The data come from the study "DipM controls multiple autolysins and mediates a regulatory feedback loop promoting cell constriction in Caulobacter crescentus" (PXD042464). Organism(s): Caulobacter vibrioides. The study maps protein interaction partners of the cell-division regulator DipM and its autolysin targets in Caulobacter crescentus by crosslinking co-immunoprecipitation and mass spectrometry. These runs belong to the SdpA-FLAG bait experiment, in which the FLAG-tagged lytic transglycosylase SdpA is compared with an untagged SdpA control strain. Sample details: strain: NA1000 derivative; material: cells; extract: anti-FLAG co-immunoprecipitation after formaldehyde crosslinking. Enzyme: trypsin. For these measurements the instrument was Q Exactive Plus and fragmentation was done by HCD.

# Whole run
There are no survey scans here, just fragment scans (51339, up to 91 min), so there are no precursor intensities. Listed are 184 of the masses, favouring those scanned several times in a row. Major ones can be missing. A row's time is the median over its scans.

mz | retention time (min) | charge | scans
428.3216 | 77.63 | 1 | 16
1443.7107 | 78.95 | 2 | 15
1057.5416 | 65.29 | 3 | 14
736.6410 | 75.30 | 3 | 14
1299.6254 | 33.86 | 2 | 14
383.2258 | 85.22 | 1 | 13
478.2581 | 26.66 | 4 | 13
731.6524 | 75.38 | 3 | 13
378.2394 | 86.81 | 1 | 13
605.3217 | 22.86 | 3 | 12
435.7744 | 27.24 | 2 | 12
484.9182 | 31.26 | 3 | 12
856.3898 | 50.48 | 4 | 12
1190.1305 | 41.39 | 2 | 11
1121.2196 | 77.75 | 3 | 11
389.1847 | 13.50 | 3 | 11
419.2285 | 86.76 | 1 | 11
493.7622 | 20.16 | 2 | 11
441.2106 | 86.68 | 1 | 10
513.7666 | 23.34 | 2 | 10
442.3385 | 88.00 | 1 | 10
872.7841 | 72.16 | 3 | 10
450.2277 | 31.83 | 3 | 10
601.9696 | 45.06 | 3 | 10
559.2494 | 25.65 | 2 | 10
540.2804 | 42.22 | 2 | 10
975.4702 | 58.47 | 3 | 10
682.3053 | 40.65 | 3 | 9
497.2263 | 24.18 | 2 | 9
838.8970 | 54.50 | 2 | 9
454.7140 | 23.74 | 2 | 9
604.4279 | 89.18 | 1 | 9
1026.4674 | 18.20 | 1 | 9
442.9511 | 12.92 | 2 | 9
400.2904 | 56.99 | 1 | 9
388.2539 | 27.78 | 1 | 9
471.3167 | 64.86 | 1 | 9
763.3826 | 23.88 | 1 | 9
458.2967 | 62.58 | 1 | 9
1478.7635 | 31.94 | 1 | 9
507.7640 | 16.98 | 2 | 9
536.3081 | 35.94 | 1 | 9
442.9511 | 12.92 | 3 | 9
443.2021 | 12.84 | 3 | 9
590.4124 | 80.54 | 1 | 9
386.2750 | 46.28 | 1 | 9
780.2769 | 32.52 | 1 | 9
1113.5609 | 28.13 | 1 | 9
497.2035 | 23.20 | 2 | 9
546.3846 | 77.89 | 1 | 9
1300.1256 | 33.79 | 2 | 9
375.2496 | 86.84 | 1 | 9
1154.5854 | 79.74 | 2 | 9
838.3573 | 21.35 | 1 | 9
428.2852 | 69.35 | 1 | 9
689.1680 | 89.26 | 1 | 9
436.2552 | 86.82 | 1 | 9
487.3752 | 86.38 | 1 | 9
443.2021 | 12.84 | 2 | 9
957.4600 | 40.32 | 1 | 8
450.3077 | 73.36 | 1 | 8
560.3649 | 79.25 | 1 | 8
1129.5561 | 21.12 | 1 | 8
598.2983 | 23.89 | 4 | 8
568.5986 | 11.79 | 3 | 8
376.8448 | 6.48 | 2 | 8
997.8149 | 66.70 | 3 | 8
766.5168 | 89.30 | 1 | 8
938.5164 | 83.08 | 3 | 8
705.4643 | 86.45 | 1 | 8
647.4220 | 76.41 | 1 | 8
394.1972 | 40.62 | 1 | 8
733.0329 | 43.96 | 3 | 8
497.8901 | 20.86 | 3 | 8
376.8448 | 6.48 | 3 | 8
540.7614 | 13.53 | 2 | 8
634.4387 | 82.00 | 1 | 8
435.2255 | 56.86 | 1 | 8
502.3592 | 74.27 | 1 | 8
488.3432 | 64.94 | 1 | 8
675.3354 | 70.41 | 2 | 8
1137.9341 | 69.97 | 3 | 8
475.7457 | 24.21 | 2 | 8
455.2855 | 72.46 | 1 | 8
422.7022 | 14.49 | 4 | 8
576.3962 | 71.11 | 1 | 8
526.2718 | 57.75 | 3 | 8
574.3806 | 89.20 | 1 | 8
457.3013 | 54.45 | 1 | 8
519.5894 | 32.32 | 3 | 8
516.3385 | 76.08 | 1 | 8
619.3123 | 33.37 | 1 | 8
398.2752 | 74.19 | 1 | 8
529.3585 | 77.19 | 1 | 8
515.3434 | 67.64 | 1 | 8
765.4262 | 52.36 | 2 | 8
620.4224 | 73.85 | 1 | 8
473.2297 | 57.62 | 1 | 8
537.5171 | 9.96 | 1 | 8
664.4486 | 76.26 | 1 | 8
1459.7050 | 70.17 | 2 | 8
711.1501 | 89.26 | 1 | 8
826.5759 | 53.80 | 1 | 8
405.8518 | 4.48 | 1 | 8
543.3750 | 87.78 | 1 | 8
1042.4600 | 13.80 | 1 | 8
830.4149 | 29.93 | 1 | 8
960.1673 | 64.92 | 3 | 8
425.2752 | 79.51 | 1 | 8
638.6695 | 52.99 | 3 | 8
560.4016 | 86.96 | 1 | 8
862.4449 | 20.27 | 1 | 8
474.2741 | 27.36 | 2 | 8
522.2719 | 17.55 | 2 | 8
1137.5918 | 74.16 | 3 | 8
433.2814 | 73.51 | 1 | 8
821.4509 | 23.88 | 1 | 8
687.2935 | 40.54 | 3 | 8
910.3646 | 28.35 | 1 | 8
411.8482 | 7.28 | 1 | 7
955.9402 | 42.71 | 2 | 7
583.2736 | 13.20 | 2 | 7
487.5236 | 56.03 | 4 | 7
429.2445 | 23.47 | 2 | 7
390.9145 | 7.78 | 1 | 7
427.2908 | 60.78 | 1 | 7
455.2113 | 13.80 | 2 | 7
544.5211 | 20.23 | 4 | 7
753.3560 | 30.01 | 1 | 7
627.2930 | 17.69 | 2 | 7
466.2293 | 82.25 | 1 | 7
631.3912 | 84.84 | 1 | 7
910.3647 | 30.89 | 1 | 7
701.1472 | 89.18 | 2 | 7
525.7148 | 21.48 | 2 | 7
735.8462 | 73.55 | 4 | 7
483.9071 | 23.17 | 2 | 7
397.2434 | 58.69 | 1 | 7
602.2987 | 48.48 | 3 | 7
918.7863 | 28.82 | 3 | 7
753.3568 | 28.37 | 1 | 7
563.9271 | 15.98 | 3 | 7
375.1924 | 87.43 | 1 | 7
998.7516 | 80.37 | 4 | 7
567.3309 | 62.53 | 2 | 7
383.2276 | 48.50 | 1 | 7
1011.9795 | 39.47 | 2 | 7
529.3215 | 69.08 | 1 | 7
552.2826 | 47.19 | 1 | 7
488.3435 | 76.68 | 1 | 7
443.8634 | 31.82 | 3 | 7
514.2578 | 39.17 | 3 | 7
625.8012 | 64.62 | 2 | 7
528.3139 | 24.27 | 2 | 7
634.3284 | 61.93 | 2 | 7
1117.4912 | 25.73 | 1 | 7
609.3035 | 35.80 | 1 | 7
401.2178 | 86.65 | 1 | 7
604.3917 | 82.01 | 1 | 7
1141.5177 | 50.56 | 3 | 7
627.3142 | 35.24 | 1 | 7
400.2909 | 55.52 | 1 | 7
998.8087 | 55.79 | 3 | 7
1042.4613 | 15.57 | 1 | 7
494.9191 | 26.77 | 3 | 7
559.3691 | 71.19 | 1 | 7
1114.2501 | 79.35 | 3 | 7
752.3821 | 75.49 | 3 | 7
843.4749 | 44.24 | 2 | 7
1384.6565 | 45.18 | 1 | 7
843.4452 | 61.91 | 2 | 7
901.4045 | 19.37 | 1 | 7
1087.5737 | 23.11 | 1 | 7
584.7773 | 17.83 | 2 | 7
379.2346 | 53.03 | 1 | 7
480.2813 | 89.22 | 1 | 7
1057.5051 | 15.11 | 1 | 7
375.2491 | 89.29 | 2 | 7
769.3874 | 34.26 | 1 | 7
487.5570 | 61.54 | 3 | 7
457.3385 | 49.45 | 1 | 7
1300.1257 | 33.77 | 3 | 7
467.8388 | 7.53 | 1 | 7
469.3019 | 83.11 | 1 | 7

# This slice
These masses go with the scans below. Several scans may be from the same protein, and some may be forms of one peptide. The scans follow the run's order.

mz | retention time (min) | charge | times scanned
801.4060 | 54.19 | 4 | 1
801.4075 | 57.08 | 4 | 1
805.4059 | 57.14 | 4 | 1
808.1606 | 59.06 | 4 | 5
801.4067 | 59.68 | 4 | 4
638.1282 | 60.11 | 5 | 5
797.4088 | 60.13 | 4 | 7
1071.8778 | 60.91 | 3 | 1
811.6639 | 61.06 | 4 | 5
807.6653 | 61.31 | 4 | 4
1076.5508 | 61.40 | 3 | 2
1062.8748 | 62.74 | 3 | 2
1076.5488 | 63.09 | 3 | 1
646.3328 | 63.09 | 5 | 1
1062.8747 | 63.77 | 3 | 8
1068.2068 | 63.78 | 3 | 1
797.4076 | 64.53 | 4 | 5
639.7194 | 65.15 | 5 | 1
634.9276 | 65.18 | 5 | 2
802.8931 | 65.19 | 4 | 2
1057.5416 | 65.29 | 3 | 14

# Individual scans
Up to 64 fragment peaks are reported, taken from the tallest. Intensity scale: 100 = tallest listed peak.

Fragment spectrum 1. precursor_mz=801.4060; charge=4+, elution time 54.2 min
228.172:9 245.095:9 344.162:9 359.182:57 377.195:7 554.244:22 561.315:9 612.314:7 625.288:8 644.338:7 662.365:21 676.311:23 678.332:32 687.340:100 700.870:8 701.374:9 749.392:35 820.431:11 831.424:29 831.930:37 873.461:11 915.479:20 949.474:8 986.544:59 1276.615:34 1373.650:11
Identified fragments:
| m/z | ion |
|---|---|
| 377.20 | y2 +W[Oxidation]R |
| 561.32 | y4 +AI |
| 662.37 | y5 +T |
| 749.39 | y6 +S |
| 820.43 | y7 +A |
| 949.47 | y8 +E |
| 1276.62 | y11 +PTE |
| 1373.65 | y12 +P |
| 687.34 | y12²⁺ |
| 873.46 | b8 |
| 986.54 | b9 +L |
| 700.87 | b13²⁺ |
| 831.42 | b15²⁺ +NF |
| 915.48 | b17²⁺ +PA |
| 359.18 | y2-H2O |
| 678.33 | y12-H2O²⁺ |
| 245.10 | internal PM[Oxidation] |
| 344.16 | internal PM[Oxidation]V |
| 554.24 | internal PPTEE |
| 676.31 | internal PM[Oxidation]VANF |
| 701.37 | b13²⁺+i |
| 831.93 | b15²⁺+i |
Suggested sequence: RKGMDTLALPM[Oxidation]VANFPAPPTEEASTAIW[Oxidation]R
Match confidence: speculative
Lower-ranked matches: none in contention
Source protein: Soluble lytic murein transglycosylase SdpA (sdpA, A0A0H3C7P1), if the peptide is right

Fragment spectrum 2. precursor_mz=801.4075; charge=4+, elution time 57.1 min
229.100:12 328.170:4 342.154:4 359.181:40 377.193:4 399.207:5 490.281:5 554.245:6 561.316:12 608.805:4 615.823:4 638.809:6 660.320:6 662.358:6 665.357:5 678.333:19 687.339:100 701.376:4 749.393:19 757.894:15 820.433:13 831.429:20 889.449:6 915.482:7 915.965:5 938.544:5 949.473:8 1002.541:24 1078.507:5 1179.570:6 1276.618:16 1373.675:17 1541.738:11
Identified fragments:
| m/z | ion |
|---|---|
| 377.19 | y2 +W[Oxidation]R |
| 490.28 | y3 +I |
| 561.32 | y4 +A |
| 662.36 | y5 +T |
| 749.39 | y6 +S |
| 820.43 | y7 +A |
| 949.47 | y8 +E |
| 1078.51 | y9 +E |
| 1179.57 | y10 +T |
| 1276.62 | y11 +P |
| 638.81 | y11²⁺ |
| 1373.68 | y12 +P |
| 687.34 | y12²⁺ |
| 1541.74 | y14 +PA |
| 889.45 | b8 |
| 1002.54 | b9 +L |
| 615.82 | b11²⁺ +PM |
| 665.36 | b12²⁺ +V |
| 757.89 | b14²⁺ +AN |
| 831.43 | b15²⁺ +F |
| 915.48 | b17²⁺ +PA |
| 359.18 | y2-H2O |
| 678.33 | y12-H2O²⁺ |
| 938.54 | b9-CH4SO |
| 229.10 | internal PM |
| 328.17 | internal PMV |
| 399.21 | internal PMVA |
| 554.25 | internal PPTEE |
| 660.32 | internal PMVANF |
Suggested sequence: RKGM[Oxidation]DTLALPMVANFPAPPTEEASTAIW[Oxidation]R
Match confidence: fair
Lower-ranked matches: none in contention
Source protein: Soluble lytic murein transglycosylase SdpA (sdpA, A0A0H3C7P1), if the peptide is right

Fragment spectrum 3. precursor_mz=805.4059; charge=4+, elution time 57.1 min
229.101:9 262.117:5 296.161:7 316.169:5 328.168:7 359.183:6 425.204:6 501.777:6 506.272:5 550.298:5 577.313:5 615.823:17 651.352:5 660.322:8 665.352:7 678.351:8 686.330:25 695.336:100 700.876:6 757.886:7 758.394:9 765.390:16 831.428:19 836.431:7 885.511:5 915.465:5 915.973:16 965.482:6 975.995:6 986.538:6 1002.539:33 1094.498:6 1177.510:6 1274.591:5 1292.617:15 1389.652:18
Identified fragments:
| m/z | ion |
|---|---|
| 506.27 | y3 +IW[Dioxidation]R |
| 577.31 | y4 +A |
| 678.35 | y5 +T |
| 765.39 | y6 +S |
| 836.43 | y7 +A |
| 965.48 | y8 +E |
| 1094.50 | y9 +E |
| 1292.62 | y11 +PT |
| 1389.65 | y12 +P |
| 695.34 | y12²⁺ |
| 1002.54 | b9 |
| 501.78 | b9²⁺ |
| 550.30 | b10²⁺ +P |
| 615.82 | b11²⁺ +M |
| 665.35 | b12²⁺ +V |
| 700.88 | b13²⁺ +A |
| 757.89 | b14²⁺ +N |
| 831.43 | b15²⁺ +F |
| 915.47 | b17²⁺ +PA |
| 1274.59 | y11-H2O |
| 686.33 | y12-H2O²⁺ |
| 229.10 | internal PM |
| 262.12 | internal NF |
| 296.16 | internal PPT |
| 316.17 | internal FPA |
| 328.17 | internal PMV |
| 425.20 | internal PPTE |
| 660.32 | internal PMVANF |
| 758.39 | b14²⁺+i |
Suggested sequence: RKGM[Oxidation]DTLALPMVANFPAPPTEEASTAIW[Dioxidation]R
Match confidence: good
Lower-ranked matches: none in contention
Source protein: Soluble lytic murein transglycosylase SdpA (sdpA, A0A0H3C7P1)

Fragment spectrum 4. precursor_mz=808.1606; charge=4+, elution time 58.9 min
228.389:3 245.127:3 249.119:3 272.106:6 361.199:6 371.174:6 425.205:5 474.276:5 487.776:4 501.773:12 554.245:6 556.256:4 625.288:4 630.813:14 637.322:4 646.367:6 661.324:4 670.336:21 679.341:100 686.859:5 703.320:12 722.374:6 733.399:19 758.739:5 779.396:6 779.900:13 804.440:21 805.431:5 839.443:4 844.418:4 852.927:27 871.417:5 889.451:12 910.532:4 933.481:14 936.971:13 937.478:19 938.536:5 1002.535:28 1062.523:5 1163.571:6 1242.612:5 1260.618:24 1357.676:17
Identified fragments:
| m/z | ion |
|---|---|
| 361.20 | y2 +WR |
| 474.28 | y3 +I |
| 646.37 | y5 +TA |
| 733.40 | y6 +S |
| 804.44 | y7 +A |
| 933.48 | y8 +E |
| 1062.52 | y9 +E |
| 1163.57 | y10 +T |
| 1260.62 | y11 +P |
| 630.81 | y11²⁺ |
| 1357.68 | y12 +P |
| 679.34 | y12²⁺ |
| 637.32 | b11²⁺ |
| 686.86 | b12²⁺ +V |
| 722.37 | b13²⁺ +A |
| 779.40 | b14²⁺ +N |
| 852.93 | b15²⁺ +F |
| 936.97 | b17²⁺ +PA |
| 1242.61 | y11-H2O |
| 670.34 | y12-H2O²⁺ |
| 844.42 | b15-NH3²⁺ |
| 245.13 | internal FP |
| 425.21 | internal PPTE |
| 554.25 | internal PPTEE |
| 937.48 | b17²⁺+i |
Suggested sequence: [Carbamyl]-RKGM[Oxidation]DTLALPMVANFPAPPTEEASTAIWR
Match confidence: speculative
Lower-ranked matches: [Carbamyl]-RKGMDTLALPM[Oxidation]VANFPAPPTEEASTAIWR (speculative)
The fragments leave the site open.
Source protein: Soluble lytic murein transglycosylase SdpA (sdpA, A0A0H3C7P1), if the peptide is right

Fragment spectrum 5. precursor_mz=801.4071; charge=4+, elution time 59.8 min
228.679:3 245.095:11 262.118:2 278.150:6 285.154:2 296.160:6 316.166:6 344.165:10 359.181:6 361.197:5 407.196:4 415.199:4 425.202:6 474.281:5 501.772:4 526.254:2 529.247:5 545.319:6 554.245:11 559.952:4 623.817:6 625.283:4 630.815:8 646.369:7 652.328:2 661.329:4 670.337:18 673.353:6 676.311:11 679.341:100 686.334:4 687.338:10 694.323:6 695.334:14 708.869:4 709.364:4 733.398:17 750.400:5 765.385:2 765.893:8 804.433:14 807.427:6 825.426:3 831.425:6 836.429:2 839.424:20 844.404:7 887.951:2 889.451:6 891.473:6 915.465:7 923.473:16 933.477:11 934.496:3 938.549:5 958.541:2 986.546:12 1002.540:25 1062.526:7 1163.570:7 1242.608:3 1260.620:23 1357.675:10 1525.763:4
Identified fragments:
| m/z | ion |
|---|---|
| 361.20 | y2 +WR |
| 474.28 | y3 +I |
| 545.32 | y4 +A |
| 646.37 | y5 +T |
| 733.40 | y6 +S |
| 804.43 | y7 +A |
| 933.48 | y8 +E |
| 1062.53 | y9 +E |
| 1163.57 | y10 +T |
| 1260.62 | y11 +P |
| 630.82 | y11²⁺ |
| 1357.68 | y12 +P |
| 679.34 | y12²⁺ |
| 1525.76 | y14 +PA |
| 889.45 | b8 |
| 1002.54 | b9 +L |
| 501.77 | b9²⁺ |
| 623.82 | b11²⁺ +PM[Oxidation] |
| 673.35 | b12²⁺ +V |
| 708.87 | b13²⁺ +A |
| 765.89 | b14²⁺ +N |
| 839.42 | b15²⁺ +F |
| 559.95 | b15³⁺ |
| 887.95 | b16²⁺ +P |
| 923.47 | b17²⁺ +A |
| 915.47 | y8-H2O |
| 1242.61 | y11-H2O |
| 670.34 | y12-H2O²⁺ |
| 344.17 | b6-H2O²⁺ |
| 245.10 | internal PM[Oxidation] |
| 262.12 | internal NF |
| 278.15 | internal PPT-H2O |
| 285.15 | internal VAN |
| 296.16 | internal PPT |
| 316.17 | internal FPA |
| 415.20 | internal PM[Oxidation]VA |
| 425.20 | internal PPTE |
| 529.25 | internal PM[Oxidation]VAN |
| 554.25 | internal PPTEE |
| 625.28 | internal PPTEEA |
| 676.31 | internal PM[Oxidation]VANF |
Suggested sequence: RKGM[Oxidation]DTLALPM[Oxidation]VANFPAPPTEEASTAIWR
Match confidence: firm
Lower-ranked matches: none in contention
Source protein: Soluble lytic murein transglycosylase SdpA (sdpA, A0A0H3C7P1)

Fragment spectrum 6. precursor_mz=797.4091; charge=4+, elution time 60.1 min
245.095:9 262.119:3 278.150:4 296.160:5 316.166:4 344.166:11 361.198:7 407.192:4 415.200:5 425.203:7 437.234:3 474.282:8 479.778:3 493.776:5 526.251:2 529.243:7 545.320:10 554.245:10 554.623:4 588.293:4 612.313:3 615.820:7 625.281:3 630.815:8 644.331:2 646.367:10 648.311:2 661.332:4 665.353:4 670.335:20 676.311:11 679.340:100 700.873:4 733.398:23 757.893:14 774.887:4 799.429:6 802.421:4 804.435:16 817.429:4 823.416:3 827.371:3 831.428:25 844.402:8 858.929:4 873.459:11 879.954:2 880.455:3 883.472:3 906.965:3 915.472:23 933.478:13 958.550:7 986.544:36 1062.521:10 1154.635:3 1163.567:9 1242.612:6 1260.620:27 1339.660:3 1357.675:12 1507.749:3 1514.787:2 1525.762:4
Against scan 5, this peptide measures about 15.99 Da lighter. Recurring here: that scan's y8, y9, y10, y11, y11²⁺, y12, y12²⁺ and y14. Moved by the same mass, divided by the ion's charge: that scan's b8 to 873.46, b9 to 986.54, b9²⁺ to 493.78, b11²⁺ to 615.82, b12²⁺ to 665.35.
Identified fragments:
| m/z | ion |
|---|---|
| 361.20 | y2 +WR |
| 474.28 | y3 +I |
| 545.32 | y4 +A |
| 646.37 | y5 +T |
| 733.40 | y6 +S |
| 804.44 | y7 +A |
| 933.48 | y8 +E |
| 1062.52 | y9 +E |
| 1163.57 | y10 +T |
| 1260.62 | y11 +P |
| 630.82 | y11²⁺ |
| 1357.68 | y12 +P |
| 679.34 | y12²⁺ |
| 1525.76 | y14 +PA |
| 588.29 | b5 |
| 802.42 | b7 +TL |
| 873.46 | b8 +A |
| 437.23 | b8²⁺ |
| 986.54 | b9 +L |
| 493.78 | b9²⁺ |
| 615.82 | b11²⁺ +PM[Oxidation] |
| 665.35 | b12²⁺ +V |
| 700.87 | b13²⁺ +A |
| 1514.79 | b14 +N |
| 757.89 | b14²⁺ |
| 831.43 | b15²⁺ +F |
| 554.62 | b15³⁺ |
| 879.95 | b16²⁺ +P |
| 915.47 | b17²⁺ +A |
| 1242.61 | y11-H2O |
| 1339.66 | y12-H2O |
| 670.34 | y12-H2O²⁺ |
| 1507.75 | y14-H2O |
| 906.97 | b17-NH3²⁺ |
| 958.55 | a9 |
| 245.10 | internal PM[Oxidation] |
| 262.12 | internal NF |
| 278.15 | internal PPT-H2O |
| 296.16 | internal PPT |
| 316.17 | internal FPA |
| 344.17 | internal PM[Oxidation]V |
| 415.20 | internal PM[Oxidation]VA |
| 425.20 | internal PPTE |
| 529.24 | internal PM[Oxidation]VAN |
| 554.25 | internal PPTEE |
| 625.28 | internal PPTEEA |
| 676.31 | internal PM[Oxidation]VANF |
| 880.46 | b16²⁺+i |
Suggested sequence: RKGMDTLALPM[Oxidation]VANFPAPPTEEASTAIWR
Match confidence: firm
Lower-ranked matches: none in contention
Source protein: Soluble lytic murein transglycosylase SdpA (sdpA, A0A0H3C7P1)

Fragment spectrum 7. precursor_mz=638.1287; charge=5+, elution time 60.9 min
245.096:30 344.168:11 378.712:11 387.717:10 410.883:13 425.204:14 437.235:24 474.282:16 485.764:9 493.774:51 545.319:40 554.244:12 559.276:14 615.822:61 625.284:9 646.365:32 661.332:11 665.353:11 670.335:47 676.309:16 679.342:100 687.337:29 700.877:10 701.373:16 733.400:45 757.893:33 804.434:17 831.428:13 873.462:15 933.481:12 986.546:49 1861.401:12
Same neutral mass as scan 6, in a different charge state. Shared peaks include scan 6's b15²⁺, y3, y4, y5, y6, y7, y8 and y12²⁺.
Identified fragments:
| m/z | ion |
|---|---|
| 474.28 | y3 +IWR |
| 545.32 | y4 +A |
| 646.37 | y5 +T |
| 733.40 | y6 +S |
| 804.43 | y7 +A |
| 933.48 | y8 +E |
| 679.34 | y12²⁺ |
| 873.46 | b8 |
| 437.24 | b8²⁺ |
| 986.55 | b9 +L |
| 493.77 | b9²⁺ |
| 615.82 | b11²⁺ +PM[Oxidation] |
| 410.88 | b11³⁺ |
| 665.35 | b12²⁺ +V |
| 700.88 | b13²⁺ +A |
| 757.89 | b14²⁺ +N |
| 831.43 | b15²⁺ +F |
| 344.17 | y2-NH3 |
| 670.34 | y12-H2O²⁺ |
| 245.10 | internal PM[Oxidation] |
| 425.20 | internal PPTE |
| 554.24 | internal PPTEE |
| 625.28 | internal PPTEEA |
| 676.31 | internal PM[Oxidation]VANF |
| 701.37 | b13²⁺+i |
Suggested sequence: RKGMDTLALPM[Oxidation]VANFPAPPTEEASTAIWR
Match confidence: firm
Lower-ranked matches: none in contention
Source protein: Soluble lytic murein transglycosylase SdpA (sdpA, A0A0H3C7P1)

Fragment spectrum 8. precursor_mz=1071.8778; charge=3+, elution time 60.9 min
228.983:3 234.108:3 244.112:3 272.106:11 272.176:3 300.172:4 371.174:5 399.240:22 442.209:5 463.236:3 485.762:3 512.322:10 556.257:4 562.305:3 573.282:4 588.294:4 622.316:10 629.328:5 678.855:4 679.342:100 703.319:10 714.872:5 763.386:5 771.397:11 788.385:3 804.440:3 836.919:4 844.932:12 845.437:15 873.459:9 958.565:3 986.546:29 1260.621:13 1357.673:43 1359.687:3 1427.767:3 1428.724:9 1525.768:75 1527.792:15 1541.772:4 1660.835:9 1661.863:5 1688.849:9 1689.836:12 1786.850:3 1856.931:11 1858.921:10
Identified fragments: no assignments
Suggested sequence: unknown

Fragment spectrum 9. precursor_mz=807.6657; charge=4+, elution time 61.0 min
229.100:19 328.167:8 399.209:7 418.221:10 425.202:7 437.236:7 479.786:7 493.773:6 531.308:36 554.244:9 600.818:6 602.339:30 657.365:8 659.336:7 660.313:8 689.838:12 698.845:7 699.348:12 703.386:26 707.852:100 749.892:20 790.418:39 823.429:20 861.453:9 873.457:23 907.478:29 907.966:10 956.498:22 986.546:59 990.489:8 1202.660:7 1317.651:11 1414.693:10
Identified fragments: no assignments
Suggested sequence: unidentified

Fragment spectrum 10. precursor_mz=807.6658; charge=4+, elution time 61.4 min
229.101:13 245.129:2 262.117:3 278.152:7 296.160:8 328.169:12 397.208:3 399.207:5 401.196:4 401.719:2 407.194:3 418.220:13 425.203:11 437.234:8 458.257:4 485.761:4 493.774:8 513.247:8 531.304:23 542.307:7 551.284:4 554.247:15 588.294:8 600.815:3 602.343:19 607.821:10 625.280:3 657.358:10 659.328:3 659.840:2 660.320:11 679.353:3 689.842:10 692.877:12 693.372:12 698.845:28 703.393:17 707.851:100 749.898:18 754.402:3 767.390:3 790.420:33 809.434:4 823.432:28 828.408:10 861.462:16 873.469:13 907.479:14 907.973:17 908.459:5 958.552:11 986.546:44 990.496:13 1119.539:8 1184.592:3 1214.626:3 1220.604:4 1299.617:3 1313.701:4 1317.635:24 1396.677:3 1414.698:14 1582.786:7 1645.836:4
Identified fragments: no assignments
Suggested sequence: unidentified

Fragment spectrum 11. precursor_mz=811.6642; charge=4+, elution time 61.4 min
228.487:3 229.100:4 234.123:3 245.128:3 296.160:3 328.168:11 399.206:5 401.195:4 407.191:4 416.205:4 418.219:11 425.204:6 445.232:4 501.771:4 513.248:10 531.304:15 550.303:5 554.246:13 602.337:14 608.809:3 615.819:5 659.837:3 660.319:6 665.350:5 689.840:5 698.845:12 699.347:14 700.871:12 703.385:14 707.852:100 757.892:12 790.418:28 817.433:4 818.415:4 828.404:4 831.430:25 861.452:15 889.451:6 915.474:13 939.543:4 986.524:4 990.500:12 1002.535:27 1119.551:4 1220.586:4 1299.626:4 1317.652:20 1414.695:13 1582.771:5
Identified fragments: no assignments
Suggested sequence: no confident match

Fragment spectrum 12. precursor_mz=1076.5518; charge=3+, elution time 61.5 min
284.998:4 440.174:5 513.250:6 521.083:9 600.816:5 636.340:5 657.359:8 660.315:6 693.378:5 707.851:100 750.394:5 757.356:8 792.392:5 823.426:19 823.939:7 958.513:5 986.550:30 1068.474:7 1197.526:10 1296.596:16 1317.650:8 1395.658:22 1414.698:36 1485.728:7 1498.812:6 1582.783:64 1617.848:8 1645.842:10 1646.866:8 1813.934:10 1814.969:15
Identified fragments:
| m/z | ion |
|---|---|
| 1317.65 | y11 |
| 1414.70 | y12 +P |
| 707.85 | y12²⁺ |
| 1485.73 | y13 +A |
| 1582.78 | y14 +P |
| 986.55 | b9 |
| 657.36 | b12²⁺ +PMV |
| 1498.81 | b14 +AN |
| 1645.84 | b15 +F |
| 823.43 | b15²⁺ |
| 1813.93 | b17 +PA |
| 513.25 | internal PMVAN |
| 660.32 | internal PMVANF |
Suggested sequence: RKGMDTLALPMVANFPAPPTE[Carbamidomethyl]EASTAIWR
Match confidence: speculative
Lower-ranked matches: RKGMDTLALPMVANFPAPPTEE[Carbamidomethyl]ASTAIWR (speculative)
The fragments leave the site open.
Source protein: Soluble lytic murein transglycosylase SdpA (sdpA, A0A0H3C7P1), if the peptide is right

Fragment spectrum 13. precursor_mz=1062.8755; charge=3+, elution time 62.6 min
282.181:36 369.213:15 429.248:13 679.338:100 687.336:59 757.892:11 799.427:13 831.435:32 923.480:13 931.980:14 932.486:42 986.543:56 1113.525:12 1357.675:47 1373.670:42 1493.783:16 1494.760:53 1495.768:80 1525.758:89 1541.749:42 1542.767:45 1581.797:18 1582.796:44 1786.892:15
Same neutral mass as scan 7, in a different charge state, but 2 min later. Recurring here: that scan's b9, b14²⁺, b15²⁺ and y12²⁺.
Identified fragments:
| m/z | ion |
|---|---|
| 1357.68 | y12 |
| 679.34 | y12²⁺ |
| 1525.76 | y14 +PA |
| 1786.89 | y16 +NF |
| 986.54 | b9 |
| 757.89 | b14²⁺ |
| 831.44 | b15²⁺ +F |
| 282.18 | internal ALP |
Suggested sequence: RKGMDTLALPM[Oxidation]VANFPAPPTEEASTAIWR
Match confidence: tentative
Lower-ranked matches: none in contention
Source protein: Soluble lytic murein transglycosylase SdpA (sdpA, A0A0H3C7P1), if the peptide is right

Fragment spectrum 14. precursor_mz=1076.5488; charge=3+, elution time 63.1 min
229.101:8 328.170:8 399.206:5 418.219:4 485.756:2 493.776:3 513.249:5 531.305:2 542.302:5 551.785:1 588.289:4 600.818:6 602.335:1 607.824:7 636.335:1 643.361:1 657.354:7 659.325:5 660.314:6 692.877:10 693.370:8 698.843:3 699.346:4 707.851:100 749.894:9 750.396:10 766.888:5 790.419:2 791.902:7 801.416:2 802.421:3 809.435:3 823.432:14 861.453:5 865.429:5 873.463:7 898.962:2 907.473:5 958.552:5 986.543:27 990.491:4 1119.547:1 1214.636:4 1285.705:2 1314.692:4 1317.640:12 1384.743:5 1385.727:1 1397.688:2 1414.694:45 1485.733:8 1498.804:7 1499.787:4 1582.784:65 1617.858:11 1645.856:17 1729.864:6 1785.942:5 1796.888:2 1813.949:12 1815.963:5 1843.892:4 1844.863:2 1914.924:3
Identified fragments: no assignments
Suggested sequence: unassigned

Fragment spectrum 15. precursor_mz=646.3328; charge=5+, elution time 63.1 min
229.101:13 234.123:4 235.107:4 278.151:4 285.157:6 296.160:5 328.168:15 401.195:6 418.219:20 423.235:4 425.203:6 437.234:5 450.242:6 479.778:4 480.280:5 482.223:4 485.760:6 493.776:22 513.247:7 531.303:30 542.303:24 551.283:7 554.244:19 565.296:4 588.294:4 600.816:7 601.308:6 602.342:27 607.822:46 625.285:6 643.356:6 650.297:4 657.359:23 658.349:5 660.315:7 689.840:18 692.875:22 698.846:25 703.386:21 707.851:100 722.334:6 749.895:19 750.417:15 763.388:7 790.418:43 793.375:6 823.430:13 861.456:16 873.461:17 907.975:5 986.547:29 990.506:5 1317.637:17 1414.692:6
Identified fragments: no assignments
Suggested sequence: no confident match

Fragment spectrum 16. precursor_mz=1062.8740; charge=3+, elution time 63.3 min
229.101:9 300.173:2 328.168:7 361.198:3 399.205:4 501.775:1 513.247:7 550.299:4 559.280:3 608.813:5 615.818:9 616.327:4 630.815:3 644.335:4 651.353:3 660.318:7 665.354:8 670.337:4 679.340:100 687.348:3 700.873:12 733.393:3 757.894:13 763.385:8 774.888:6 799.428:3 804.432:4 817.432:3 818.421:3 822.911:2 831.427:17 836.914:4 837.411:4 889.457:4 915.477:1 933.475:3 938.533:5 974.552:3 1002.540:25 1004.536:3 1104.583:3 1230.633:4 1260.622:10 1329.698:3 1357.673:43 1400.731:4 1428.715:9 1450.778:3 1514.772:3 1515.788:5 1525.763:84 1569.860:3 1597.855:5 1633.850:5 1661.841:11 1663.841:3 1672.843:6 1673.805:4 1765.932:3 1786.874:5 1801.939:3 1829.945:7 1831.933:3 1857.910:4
Same neutral mass as scan 7, in a different charge state, but 2 min later. A modification may sit on another residue here, which would move the fragments between the two sites. Shared peaks include that scan's b12²⁺, b13²⁺, b14²⁺, b15²⁺, y6, y7, y8 and y12²⁺.
Identified fragments:
| m/z | ion |
|---|---|
| 361.20 | y2 +WR |
| 733.39 | y6 |
| 804.43 | y7 +A |
| 933.48 | y8 +E |
| 1260.62 | y11 +PTE |
| 630.82 | y11²⁺ |
| 1357.67 | y12 +P |
| 679.34 | y12²⁺ |
| 1428.72 | y13 +A |
| 1525.76 | y14 +P |
| 763.39 | y14²⁺ |
| 1672.84 | y15 +F |
| 836.91 | y15²⁺ |
| 1786.87 | y16 +N |
| 1857.91 | y17 +A |
| 818.42 | b7 |
| 889.46 | b8 +A |
| 1002.54 | b9 +L |
| 501.78 | b9²⁺ |
| 550.30 | b10²⁺ +P |
| 1230.63 | b11 +M |
| 615.82 | b11²⁺ |
| 1329.70 | b12 +V |
| 665.35 | b12²⁺ |
| 1400.73 | b13 +A |
| 700.87 | b13²⁺ |
| 1514.77 | b14 +N |
| 757.89 | b14²⁺ |
| 1661.84 | b15 +F |
| 831.43 | b15²⁺ |
| 1829.95 | b17 +PA |
| 915.48 | b17²⁺ |
| 670.34 | y12-H2O²⁺ |
| 1450.78 | b14-CH4SO |
| 1597.86 | b15-CH4SO |
| 822.91 | b15-NH3²⁺ |
| 1765.93 | b17-CH4SO |
| 1633.85 | a15 |
| 1801.94 | a17 |
| 229.10 | internal PM |
| 300.17 | internal IW |
| 328.17 | internal PMV |
| 399.21 | internal PMVA |
| 513.25 | internal PMVAN |
| 660.32 | internal PMVANF |
| 837.41 | y15²⁺+i |
| 1515.79 | b14+i |
Suggested sequence: RKGM[Oxidation]DTLALPMVANFPAPPTEEASTAIWR
Match confidence: firm
Lower-ranked matches: none in contention
Source protein: Soluble lytic murein transglycosylase SdpA (sdpA, A0A0H3C7P1)

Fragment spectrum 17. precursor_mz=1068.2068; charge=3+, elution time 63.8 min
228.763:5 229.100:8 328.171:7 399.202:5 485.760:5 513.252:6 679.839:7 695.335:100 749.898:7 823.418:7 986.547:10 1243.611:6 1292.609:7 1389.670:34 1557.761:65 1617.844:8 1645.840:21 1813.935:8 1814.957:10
Identified fragments:
| m/z | ion |
|---|---|
| 1292.61 | y11 |
| 1389.67 | y12 +P |
| 695.34 | y12²⁺ |
| 1557.76 | y14 +PA |
| 986.55 | b9 |
| 749.90 | b14²⁺ |
| 1645.84 | b15 +F |
| 823.42 | b15²⁺ |
| 1813.94 | b17 +PA |
| 229.10 | internal PM |
| 328.17 | internal PMV |
| 513.25 | internal PMVAN |
Suggested sequence: RKGMDTLALPMVANFPAPPTEEASTAIW[Dioxidation]R
Match confidence: speculative
Lower-ranked matches: none in contention
Source protein: Soluble lytic murein transglycosylase SdpA (sdpA, A0A0H3C7P1), if the peptide is right

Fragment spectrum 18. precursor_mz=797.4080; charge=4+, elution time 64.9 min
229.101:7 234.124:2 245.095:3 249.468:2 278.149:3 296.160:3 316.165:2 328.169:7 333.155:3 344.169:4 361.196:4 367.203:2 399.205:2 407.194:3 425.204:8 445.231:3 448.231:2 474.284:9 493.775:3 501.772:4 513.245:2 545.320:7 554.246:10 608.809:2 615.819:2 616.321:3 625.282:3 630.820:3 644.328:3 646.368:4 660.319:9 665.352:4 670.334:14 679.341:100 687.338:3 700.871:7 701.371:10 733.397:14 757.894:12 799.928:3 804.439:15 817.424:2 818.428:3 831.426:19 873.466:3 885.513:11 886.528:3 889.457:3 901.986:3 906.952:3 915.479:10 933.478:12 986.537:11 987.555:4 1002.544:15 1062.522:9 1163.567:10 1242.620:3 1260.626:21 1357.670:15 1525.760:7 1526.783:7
The same neutral mass as scan 16, in a different charge state, but 2 min later. Shared peaks include that scan's y6, y7, y8, y11, y11²⁺, y12, y12²⁺ and y14.
Identified fragments:
| m/z | ion |
|---|---|
| 361.20 | y2 +WR |
| 474.28 | y3 +I |
| 545.32 | y4 +A |
| 646.37 | y5 +T |
| 733.40 | y6 +S |
| 367.20 | y6²⁺ |
| 804.44 | y7 +A |
| 933.48 | y8 +E |
| 1062.52 | y9 +E |
| 1163.57 | y10 +T |
| 1260.63 | y11 +P |
| 630.82 | y11²⁺ |
| 1357.67 | y12 +P |
| 679.34 | y12²⁺ |
| 1525.76 | y14 +PA |
| 818.43 | b7 |
| 889.46 | b8 +A |
| 445.23 | b8²⁺ |
| 1002.54 | b9 +L |
| 501.77 | b9²⁺ |
| 615.82 | b11²⁺ +PM |
| 665.35 | b12²⁺ +V |
| 700.87 | b13²⁺ +A |
| 757.89 | b14²⁺ +N |
| 831.43 | b15²⁺ +F |
| 915.48 | b17²⁺ +PA |
| 344.17 | y2-NH3 |
| 1242.62 | y11-H2O |
| 670.33 | y12-H2O²⁺ |
| 906.95 | b17-NH3²⁺ |
| 229.10 | internal PM |
| 278.15 | internal PPT-H2O |
| 296.16 | internal PPT |
| 316.17 | internal FPA |
| 328.17 | internal PMV |
| 333.16 | internal ANF |
| 399.21 | internal PMVA |
| 425.20 | internal PPTE |
| 513.25 | internal PMVAN |
| 554.25 | internal PPTEE |
| 625.28 | internal PPTEEA |
| 660.32 | internal PMVANF |
| 616.32 | b11²⁺+i |
| 701.37 | b13²⁺+i |
Suggested sequence: RKGM[Oxidation]DTLALPMVANFPAPPTEEASTAIWR
Match confidence: firm
Lower-ranked matches: none in contention
Source protein: Soluble lytic murein transglycosylase SdpA (sdpA, A0A0H3C7P1)

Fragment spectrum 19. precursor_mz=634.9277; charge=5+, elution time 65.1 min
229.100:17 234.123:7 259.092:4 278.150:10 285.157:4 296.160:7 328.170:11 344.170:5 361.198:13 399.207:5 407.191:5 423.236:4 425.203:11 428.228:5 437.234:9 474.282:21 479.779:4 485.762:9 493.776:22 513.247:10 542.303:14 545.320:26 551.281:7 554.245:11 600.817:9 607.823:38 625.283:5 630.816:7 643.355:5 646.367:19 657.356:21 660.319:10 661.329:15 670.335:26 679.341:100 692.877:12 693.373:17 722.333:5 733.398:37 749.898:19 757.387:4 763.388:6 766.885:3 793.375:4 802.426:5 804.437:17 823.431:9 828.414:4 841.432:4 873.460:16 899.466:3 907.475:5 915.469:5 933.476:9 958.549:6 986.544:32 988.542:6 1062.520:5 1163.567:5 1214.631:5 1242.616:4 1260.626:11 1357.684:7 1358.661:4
Relative to scan 16, the neutral mass is about 16.00 Da lighter. Shared peaks include that scan's y6, y7, y8, y11, y11²⁺, y12, y12²⁺ and y14²⁺. Moved by the same mass, divided by the ion's charge: that scan's b7 to 802.43, b8 to 873.46, b9 to 986.54, b9²⁺ to 493.78, b10²⁺ to 542.30.
Identified fragments:
| m/z | ion |
|---|---|
| 361.20 | y2 +WR |
| 474.28 | y3 +I |
| 545.32 | y4 +A |
| 646.37 | y5 +T |
| 733.40 | y6 +S |
| 804.44 | y7 +A |
| 933.48 | y8 +E |
| 1062.52 | y9 +E |
| 1163.57 | y10 +T |
| 1260.63 | y11 +P |
| 630.82 | y11²⁺ |
| 1357.68 | y12 +P |
| 679.34 | y12²⁺ |
| 763.39 | y14²⁺ +PA |
| 802.43 | b7 |
| 873.46 | b8 +A |
| 437.23 | b8²⁺ |
| 986.54 | b9 +L |
| 493.78 | b9²⁺ |
| 542.30 | b10²⁺ +P |
| 1214.63 | b11 +M |
| 607.82 | b11²⁺ |
| 657.36 | b12²⁺ +V |
| 692.88 | b13²⁺ +A |
| 749.90 | b14²⁺ +N |
| 823.43 | b15²⁺ +F |
| 907.48 | b17²⁺ +PA |
| 344.17 | y2-NH3 |
| 915.47 | y8-H2O |
| 1242.62 | y11-H2O |
| 670.34 | y12-H2O²⁺ |
| 828.41 | y15-NH3²⁺ |
| 428.23 | b8-H2O²⁺ |
| 958.55 | a9 |
| 229.10 | internal PM |
| 259.09 | internal EE |
| 278.15 | internal PPT-H2O |
| 285.16 | internal VAN |
| 296.16 | internal PPT |
| 328.17 | internal PMV |
| 399.21 | internal PMVA |
| 425.20 | internal PPTE |
| 513.25 | internal PMVAN |
| 554.25 | internal PPTEE |
| 625.28 | internal PPTEEA |
| 660.32 | internal PMVANF |
| 693.37 | b13²⁺+i |
Suggested sequence: RKGMDTLALPMVANFPAPPTEEASTAIWR
Match confidence: firm
Lower-ranked matches: none in contention
Source protein: Soluble lytic murein transglycosylase SdpA (sdpA, A0A0H3C7P1)

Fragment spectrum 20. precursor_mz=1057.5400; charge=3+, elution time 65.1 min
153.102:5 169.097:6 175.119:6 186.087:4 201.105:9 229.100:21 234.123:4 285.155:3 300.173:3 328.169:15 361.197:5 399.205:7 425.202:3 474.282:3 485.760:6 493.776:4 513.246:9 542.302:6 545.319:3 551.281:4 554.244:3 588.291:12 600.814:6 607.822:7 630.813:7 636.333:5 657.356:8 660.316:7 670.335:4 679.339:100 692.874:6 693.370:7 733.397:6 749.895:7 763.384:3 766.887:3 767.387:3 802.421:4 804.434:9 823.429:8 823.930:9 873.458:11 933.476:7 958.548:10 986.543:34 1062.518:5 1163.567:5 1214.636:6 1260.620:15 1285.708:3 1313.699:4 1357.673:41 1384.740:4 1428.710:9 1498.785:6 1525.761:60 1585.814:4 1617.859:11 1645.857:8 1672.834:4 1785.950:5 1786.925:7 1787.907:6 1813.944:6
Same neutral mass as scan 19, in a different charge state and at about the same time. Shared peaks include scan 19's y8, y9, y10, y11, y11²⁺, y12, y12²⁺ and y14²⁺.
Identified fragments:
| m/z | ion |
|---|---|
| 175.12 | y1 +R |
| 361.20 | y2 +W |
| 474.28 | y3 +I |
| 545.32 | y4 +A |
| 733.40 | y6 +ST |
| 804.43 | y7 +A |
| 933.48 | y8 +E |
| 1062.52 | y9 +E |
| 1163.57 | y10 +T |
| 1260.62 | y11 +P |
| 630.81 | y11²⁺ |
| 1357.67 | y12 +P |
| 679.34 | y12²⁺ |
| 1428.71 | y13 +A |
| 1525.76 | y14 +P |
| 763.38 | y14²⁺ |
| 1672.83 | y15 +F |
| 588.29 | b5 |
| 802.42 | b7 +TL |
| 873.46 | b8 +A |
| 986.54 | b9 +L |
| 493.78 | b9²⁺ |
| 542.30 | b10²⁺ +P |
| 1214.64 | b11 +M |
| 607.82 | b11²⁺ |
| 1313.70 | b12 +V |
| 657.36 | b12²⁺ |
| 1384.74 | b13 +A |
| 692.87 | b13²⁺ |
| 1498.79 | b14 +N |
| 749.90 | b14²⁺ |
| 1645.86 | b15 +F |
| 823.43 | b15²⁺ |
| 1813.94 | b17 +PA |
| 670.34 | y12-H2O²⁺ |
| 958.55 | a9 |
| 1285.71 | a12 |
| 1617.86 | a15 |
| 1785.95 | a17 |
| 1585.81 | parent²⁺ |
| 169.10 | internal PA |
| 186.09 | internal AN |
| 201.11 | internal PM-CO |
| 229.10 | internal PM |
| 285.16 | internal VAN |
| 328.17 | internal PMV |
| 399.21 | internal PMVA |
| 425.20 | internal PPTE |
| 513.25 | internal PMVAN |
| 554.24 | internal PPTEE |
| 660.32 | internal PMVANF |
| 693.37 | b13²⁺+i |
| 823.93 | b15²⁺+i |
Suggested sequence: RKGMDTLALPMVANFPAPPTEEASTAIWR
Match confidence: firm
Lower-ranked matches: none in contention
Source protein: Soluble lytic murein transglycosylase SdpA (sdpA, A0A0H3C7P1)

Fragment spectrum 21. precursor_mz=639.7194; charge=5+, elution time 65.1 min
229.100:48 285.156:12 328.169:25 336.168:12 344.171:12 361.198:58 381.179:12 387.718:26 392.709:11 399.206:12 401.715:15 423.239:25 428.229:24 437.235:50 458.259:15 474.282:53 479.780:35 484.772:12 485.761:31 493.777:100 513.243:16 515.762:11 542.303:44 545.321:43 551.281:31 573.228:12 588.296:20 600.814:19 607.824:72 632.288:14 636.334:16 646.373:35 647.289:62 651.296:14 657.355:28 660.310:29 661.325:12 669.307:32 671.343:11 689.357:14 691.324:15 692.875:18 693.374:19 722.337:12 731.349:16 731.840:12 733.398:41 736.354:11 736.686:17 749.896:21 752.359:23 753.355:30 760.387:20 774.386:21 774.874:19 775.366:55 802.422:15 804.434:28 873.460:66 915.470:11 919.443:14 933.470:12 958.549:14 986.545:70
Against scan 19, this peptide measures about 23.96 Da heavier. Shared peaks include that scan's b14²⁺, y2, y3, y4, y5, y6, y7 and y8. Moved by the same mass, divided by the ion's charge: scan 19's y12²⁺ to 691.32, y14²⁺ to 775.37.
Identified fragments:
| m/z | ion |
|---|---|
| 361.20 | y2 +WR |
| 474.28 | y3 +I |
| 545.32 | y4 +A |
| 646.37 | y5 +T |
| 733.40 | y6 +S |
| 804.43 | y7 +A |
| 933.47 | y8 +E |
| 691.32 | y12²⁺ |
| 775.37 | y14²⁺ +PA |
| 588.30 | b5 |
| 802.42 | b7 +TL |
| 401.72 | b7²⁺ |
| 873.46 | b8 +A |
| 437.24 | b8²⁺ |
| 986.55 | b9 +L |
| 493.78 | b9²⁺ |
| 542.30 | b10²⁺ +P |
| 607.82 | b11²⁺ +M |
| 657.36 | b12²⁺ +V |
| 692.88 | b13²⁺ +A |
| 749.90 | b14²⁺ +N |
| 344.17 | y2-NH3 |
| 915.47 | y8-H2O |
| 336.17 | b6-H2O²⁺ |
| 392.71 | b7-H2O²⁺ |
| 428.23 | b8-H2O²⁺ |
| 484.77 | b9-H2O²⁺ |
| 958.55 | a9 |
| 229.10 | internal PM |
| 285.16 | internal VAN |
| 328.17 | internal PMV |
| 399.21 | internal PMVA |
| 693.37 | b13²⁺+i |
Suggested sequence: RKGMDTLALPMVANFPAPPTEEASTAIWR with an aluminium ion in place of three protons (+23.958 Da); the site is not settled
Match confidence: good
Lower-ranked matches: none in contention
Source protein: Soluble lytic murein transglycosylase SdpA (sdpA, A0A0H3C7P1)

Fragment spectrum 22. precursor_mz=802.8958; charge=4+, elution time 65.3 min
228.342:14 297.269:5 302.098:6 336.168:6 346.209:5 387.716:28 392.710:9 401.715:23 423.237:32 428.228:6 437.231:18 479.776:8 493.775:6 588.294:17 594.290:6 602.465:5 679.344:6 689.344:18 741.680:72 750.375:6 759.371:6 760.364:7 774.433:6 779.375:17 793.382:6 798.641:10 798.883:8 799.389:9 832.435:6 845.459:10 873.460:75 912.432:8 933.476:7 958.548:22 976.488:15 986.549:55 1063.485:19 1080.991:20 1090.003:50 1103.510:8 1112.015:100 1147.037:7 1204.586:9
Identified fragments: no assignments
Suggested sequence: unidentified

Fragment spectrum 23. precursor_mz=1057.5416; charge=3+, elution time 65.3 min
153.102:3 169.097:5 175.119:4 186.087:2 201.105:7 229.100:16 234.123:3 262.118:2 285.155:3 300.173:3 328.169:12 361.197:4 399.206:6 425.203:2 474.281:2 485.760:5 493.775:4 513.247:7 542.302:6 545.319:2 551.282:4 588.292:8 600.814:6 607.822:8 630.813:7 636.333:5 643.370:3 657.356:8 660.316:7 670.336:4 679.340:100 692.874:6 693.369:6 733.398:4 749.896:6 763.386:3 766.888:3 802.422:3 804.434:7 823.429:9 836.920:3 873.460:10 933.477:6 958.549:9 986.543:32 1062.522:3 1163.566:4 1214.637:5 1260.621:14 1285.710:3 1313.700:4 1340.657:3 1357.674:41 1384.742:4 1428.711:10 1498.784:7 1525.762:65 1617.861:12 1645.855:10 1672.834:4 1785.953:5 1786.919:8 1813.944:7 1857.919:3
Same neutral mass as scan 19, in a different charge state and at about the same time. Recurring here: scan 19's y8, y9, y10, y11, y11²⁺, y12, y12²⁺ and y14²⁺.
Identified fragments:
| m/z | ion |
|---|---|
| 175.12 | y1 +R |
| 361.20 | y2 +W |
| 474.28 | y3 +I |
| 545.32 | y4 +A |
| 733.40 | y6 +ST |
| 804.43 | y7 +A |
| 933.48 | y8 +E |
| 1062.52 | y9 +E |
| 1163.57 | y10 +T |
| 1260.62 | y11 +P |
| 630.81 | y11²⁺ |
| 1357.67 | y12 +P |
| 679.34 | y12²⁺ |
| 1428.71 | y13 +A |
| 1525.76 | y14 +P |
| 763.39 | y14²⁺ |
| 1672.83 | y15 +F |
| 836.92 | y15²⁺ |
| 1857.92 | y17 +AN |
| 588.29 | b5 |
| 802.42 | b7 +TL |
| 873.46 | b8 +A |
| 986.54 | b9 +L |
| 493.78 | b9²⁺ |
| 542.30 | b10²⁺ +P |
| 1214.64 | b11 +M |
| 607.82 | b11²⁺ |
| 1313.70 | b12 +V |
| 657.36 | b12²⁺ |
| 1384.74 | b13 +A |
| 692.87 | b13²⁺ |
| 1498.78 | b14 +N |
| 749.90 | b14²⁺ |
| 1645.86 | b15 +F |
| 823.43 | b15²⁺ |
| 1813.94 | b17 +PA |
| 1340.66 | y12-NH3 |
| 670.34 | y12-H2O²⁺ |
| 958.55 | a9 |
| 1285.71 | a12 |
| 1617.86 | a15 |
| 1785.95 | a17 |
| 169.10 | internal PA |
| 186.09 | internal AN |
| 201.11 | internal PM-CO |
| 229.10 | internal PM |
| 234.12 | internal NF-CO |
| 262.12 | internal NF |
| 285.16 | internal VAN |
| 328.17 | internal PMV |
| 399.21 | internal PMVA |
| 425.20 | internal PPTE |
| 513.25 | internal PMVAN |
| 660.32 | internal PMVANF |
| 693.37 | b13²⁺+i |
Suggested sequence: RKGMDTLALPMVANFPAPPTEEASTAIWR
Match confidence: firm
Lower-ranked matches: none in contention
Source protein: Soluble lytic murein transglycosylase SdpA (sdpA, A0A0H3C7P1)

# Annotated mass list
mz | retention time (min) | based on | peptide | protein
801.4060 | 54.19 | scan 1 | RKGMDTLALPM[Oxidation]VANFPAPPTEEASTAIW[Oxidation]R (only a guess) | sdpA, if the peptide is right
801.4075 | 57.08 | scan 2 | RKGM[Oxidation]DTLALPMVANFPAPPTEEASTAIW[Oxidation]R (uncertain) | sdpA, if the peptide is right
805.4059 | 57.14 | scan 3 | RKGM[Oxidation]DTLALPMVANFPAPPTEEASTAIW[Dioxidation]R | sdpA
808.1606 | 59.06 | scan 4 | [Carbamyl]-RKGM[Oxidation]DTLALPMVANFPAPPTEEASTAIWR (only a guess) | sdpA, if the peptide is right
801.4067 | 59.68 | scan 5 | RKGM[Oxidation]DTLALPM[Oxidation]VANFPAPPTEEASTAIWR | sdpA
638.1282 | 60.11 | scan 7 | RKGMDTLALPM[Oxidation]VANFPAPPTEEASTAIWR | sdpA
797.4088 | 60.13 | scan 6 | RKGMDTLALPM[Oxidation]VANFPAPPTEEASTAIWR | sdpA
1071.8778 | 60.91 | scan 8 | unknown | -
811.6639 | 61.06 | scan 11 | unknown | -
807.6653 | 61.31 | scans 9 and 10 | unknown | -
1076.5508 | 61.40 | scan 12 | RKGMDTLALPMVANFPAPPTE[Carbamidomethyl]EASTAIWR (only a guess) | sdpA, if the peptide is right
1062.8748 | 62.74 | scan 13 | RKGMDTLALPM[Oxidation]VANFPAPPTEEASTAIWR (uncertain) | sdpA, if the peptide is right
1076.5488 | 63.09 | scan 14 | unknown | -
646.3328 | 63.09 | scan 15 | unknown | -
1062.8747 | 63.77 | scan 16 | RKGM[Oxidation]DTLALPMVANFPAPPTEEASTAIWR | sdpA
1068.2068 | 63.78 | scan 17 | RKGMDTLALPMVANFPAPPTEEASTAIW[Dioxidation]R (only a guess) | sdpA, if the peptide is right
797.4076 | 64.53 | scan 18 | RKGM[Oxidation]DTLALPMVANFPAPPTEEASTAIWR | sdpA
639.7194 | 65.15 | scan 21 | RKGMDTLALPMVANFPAPPTEEASTAIWR, carrying an aluminium ion in place of three protons (+23.958 Da) at an undetermined site | sdpA
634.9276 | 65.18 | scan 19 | RKGMDTLALPMVANFPAPPTEEASTAIWR | sdpA
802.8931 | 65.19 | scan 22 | unknown | -
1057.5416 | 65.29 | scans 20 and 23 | RKGMDTLALPMVANFPAPPTEEASTAIWR | sdpA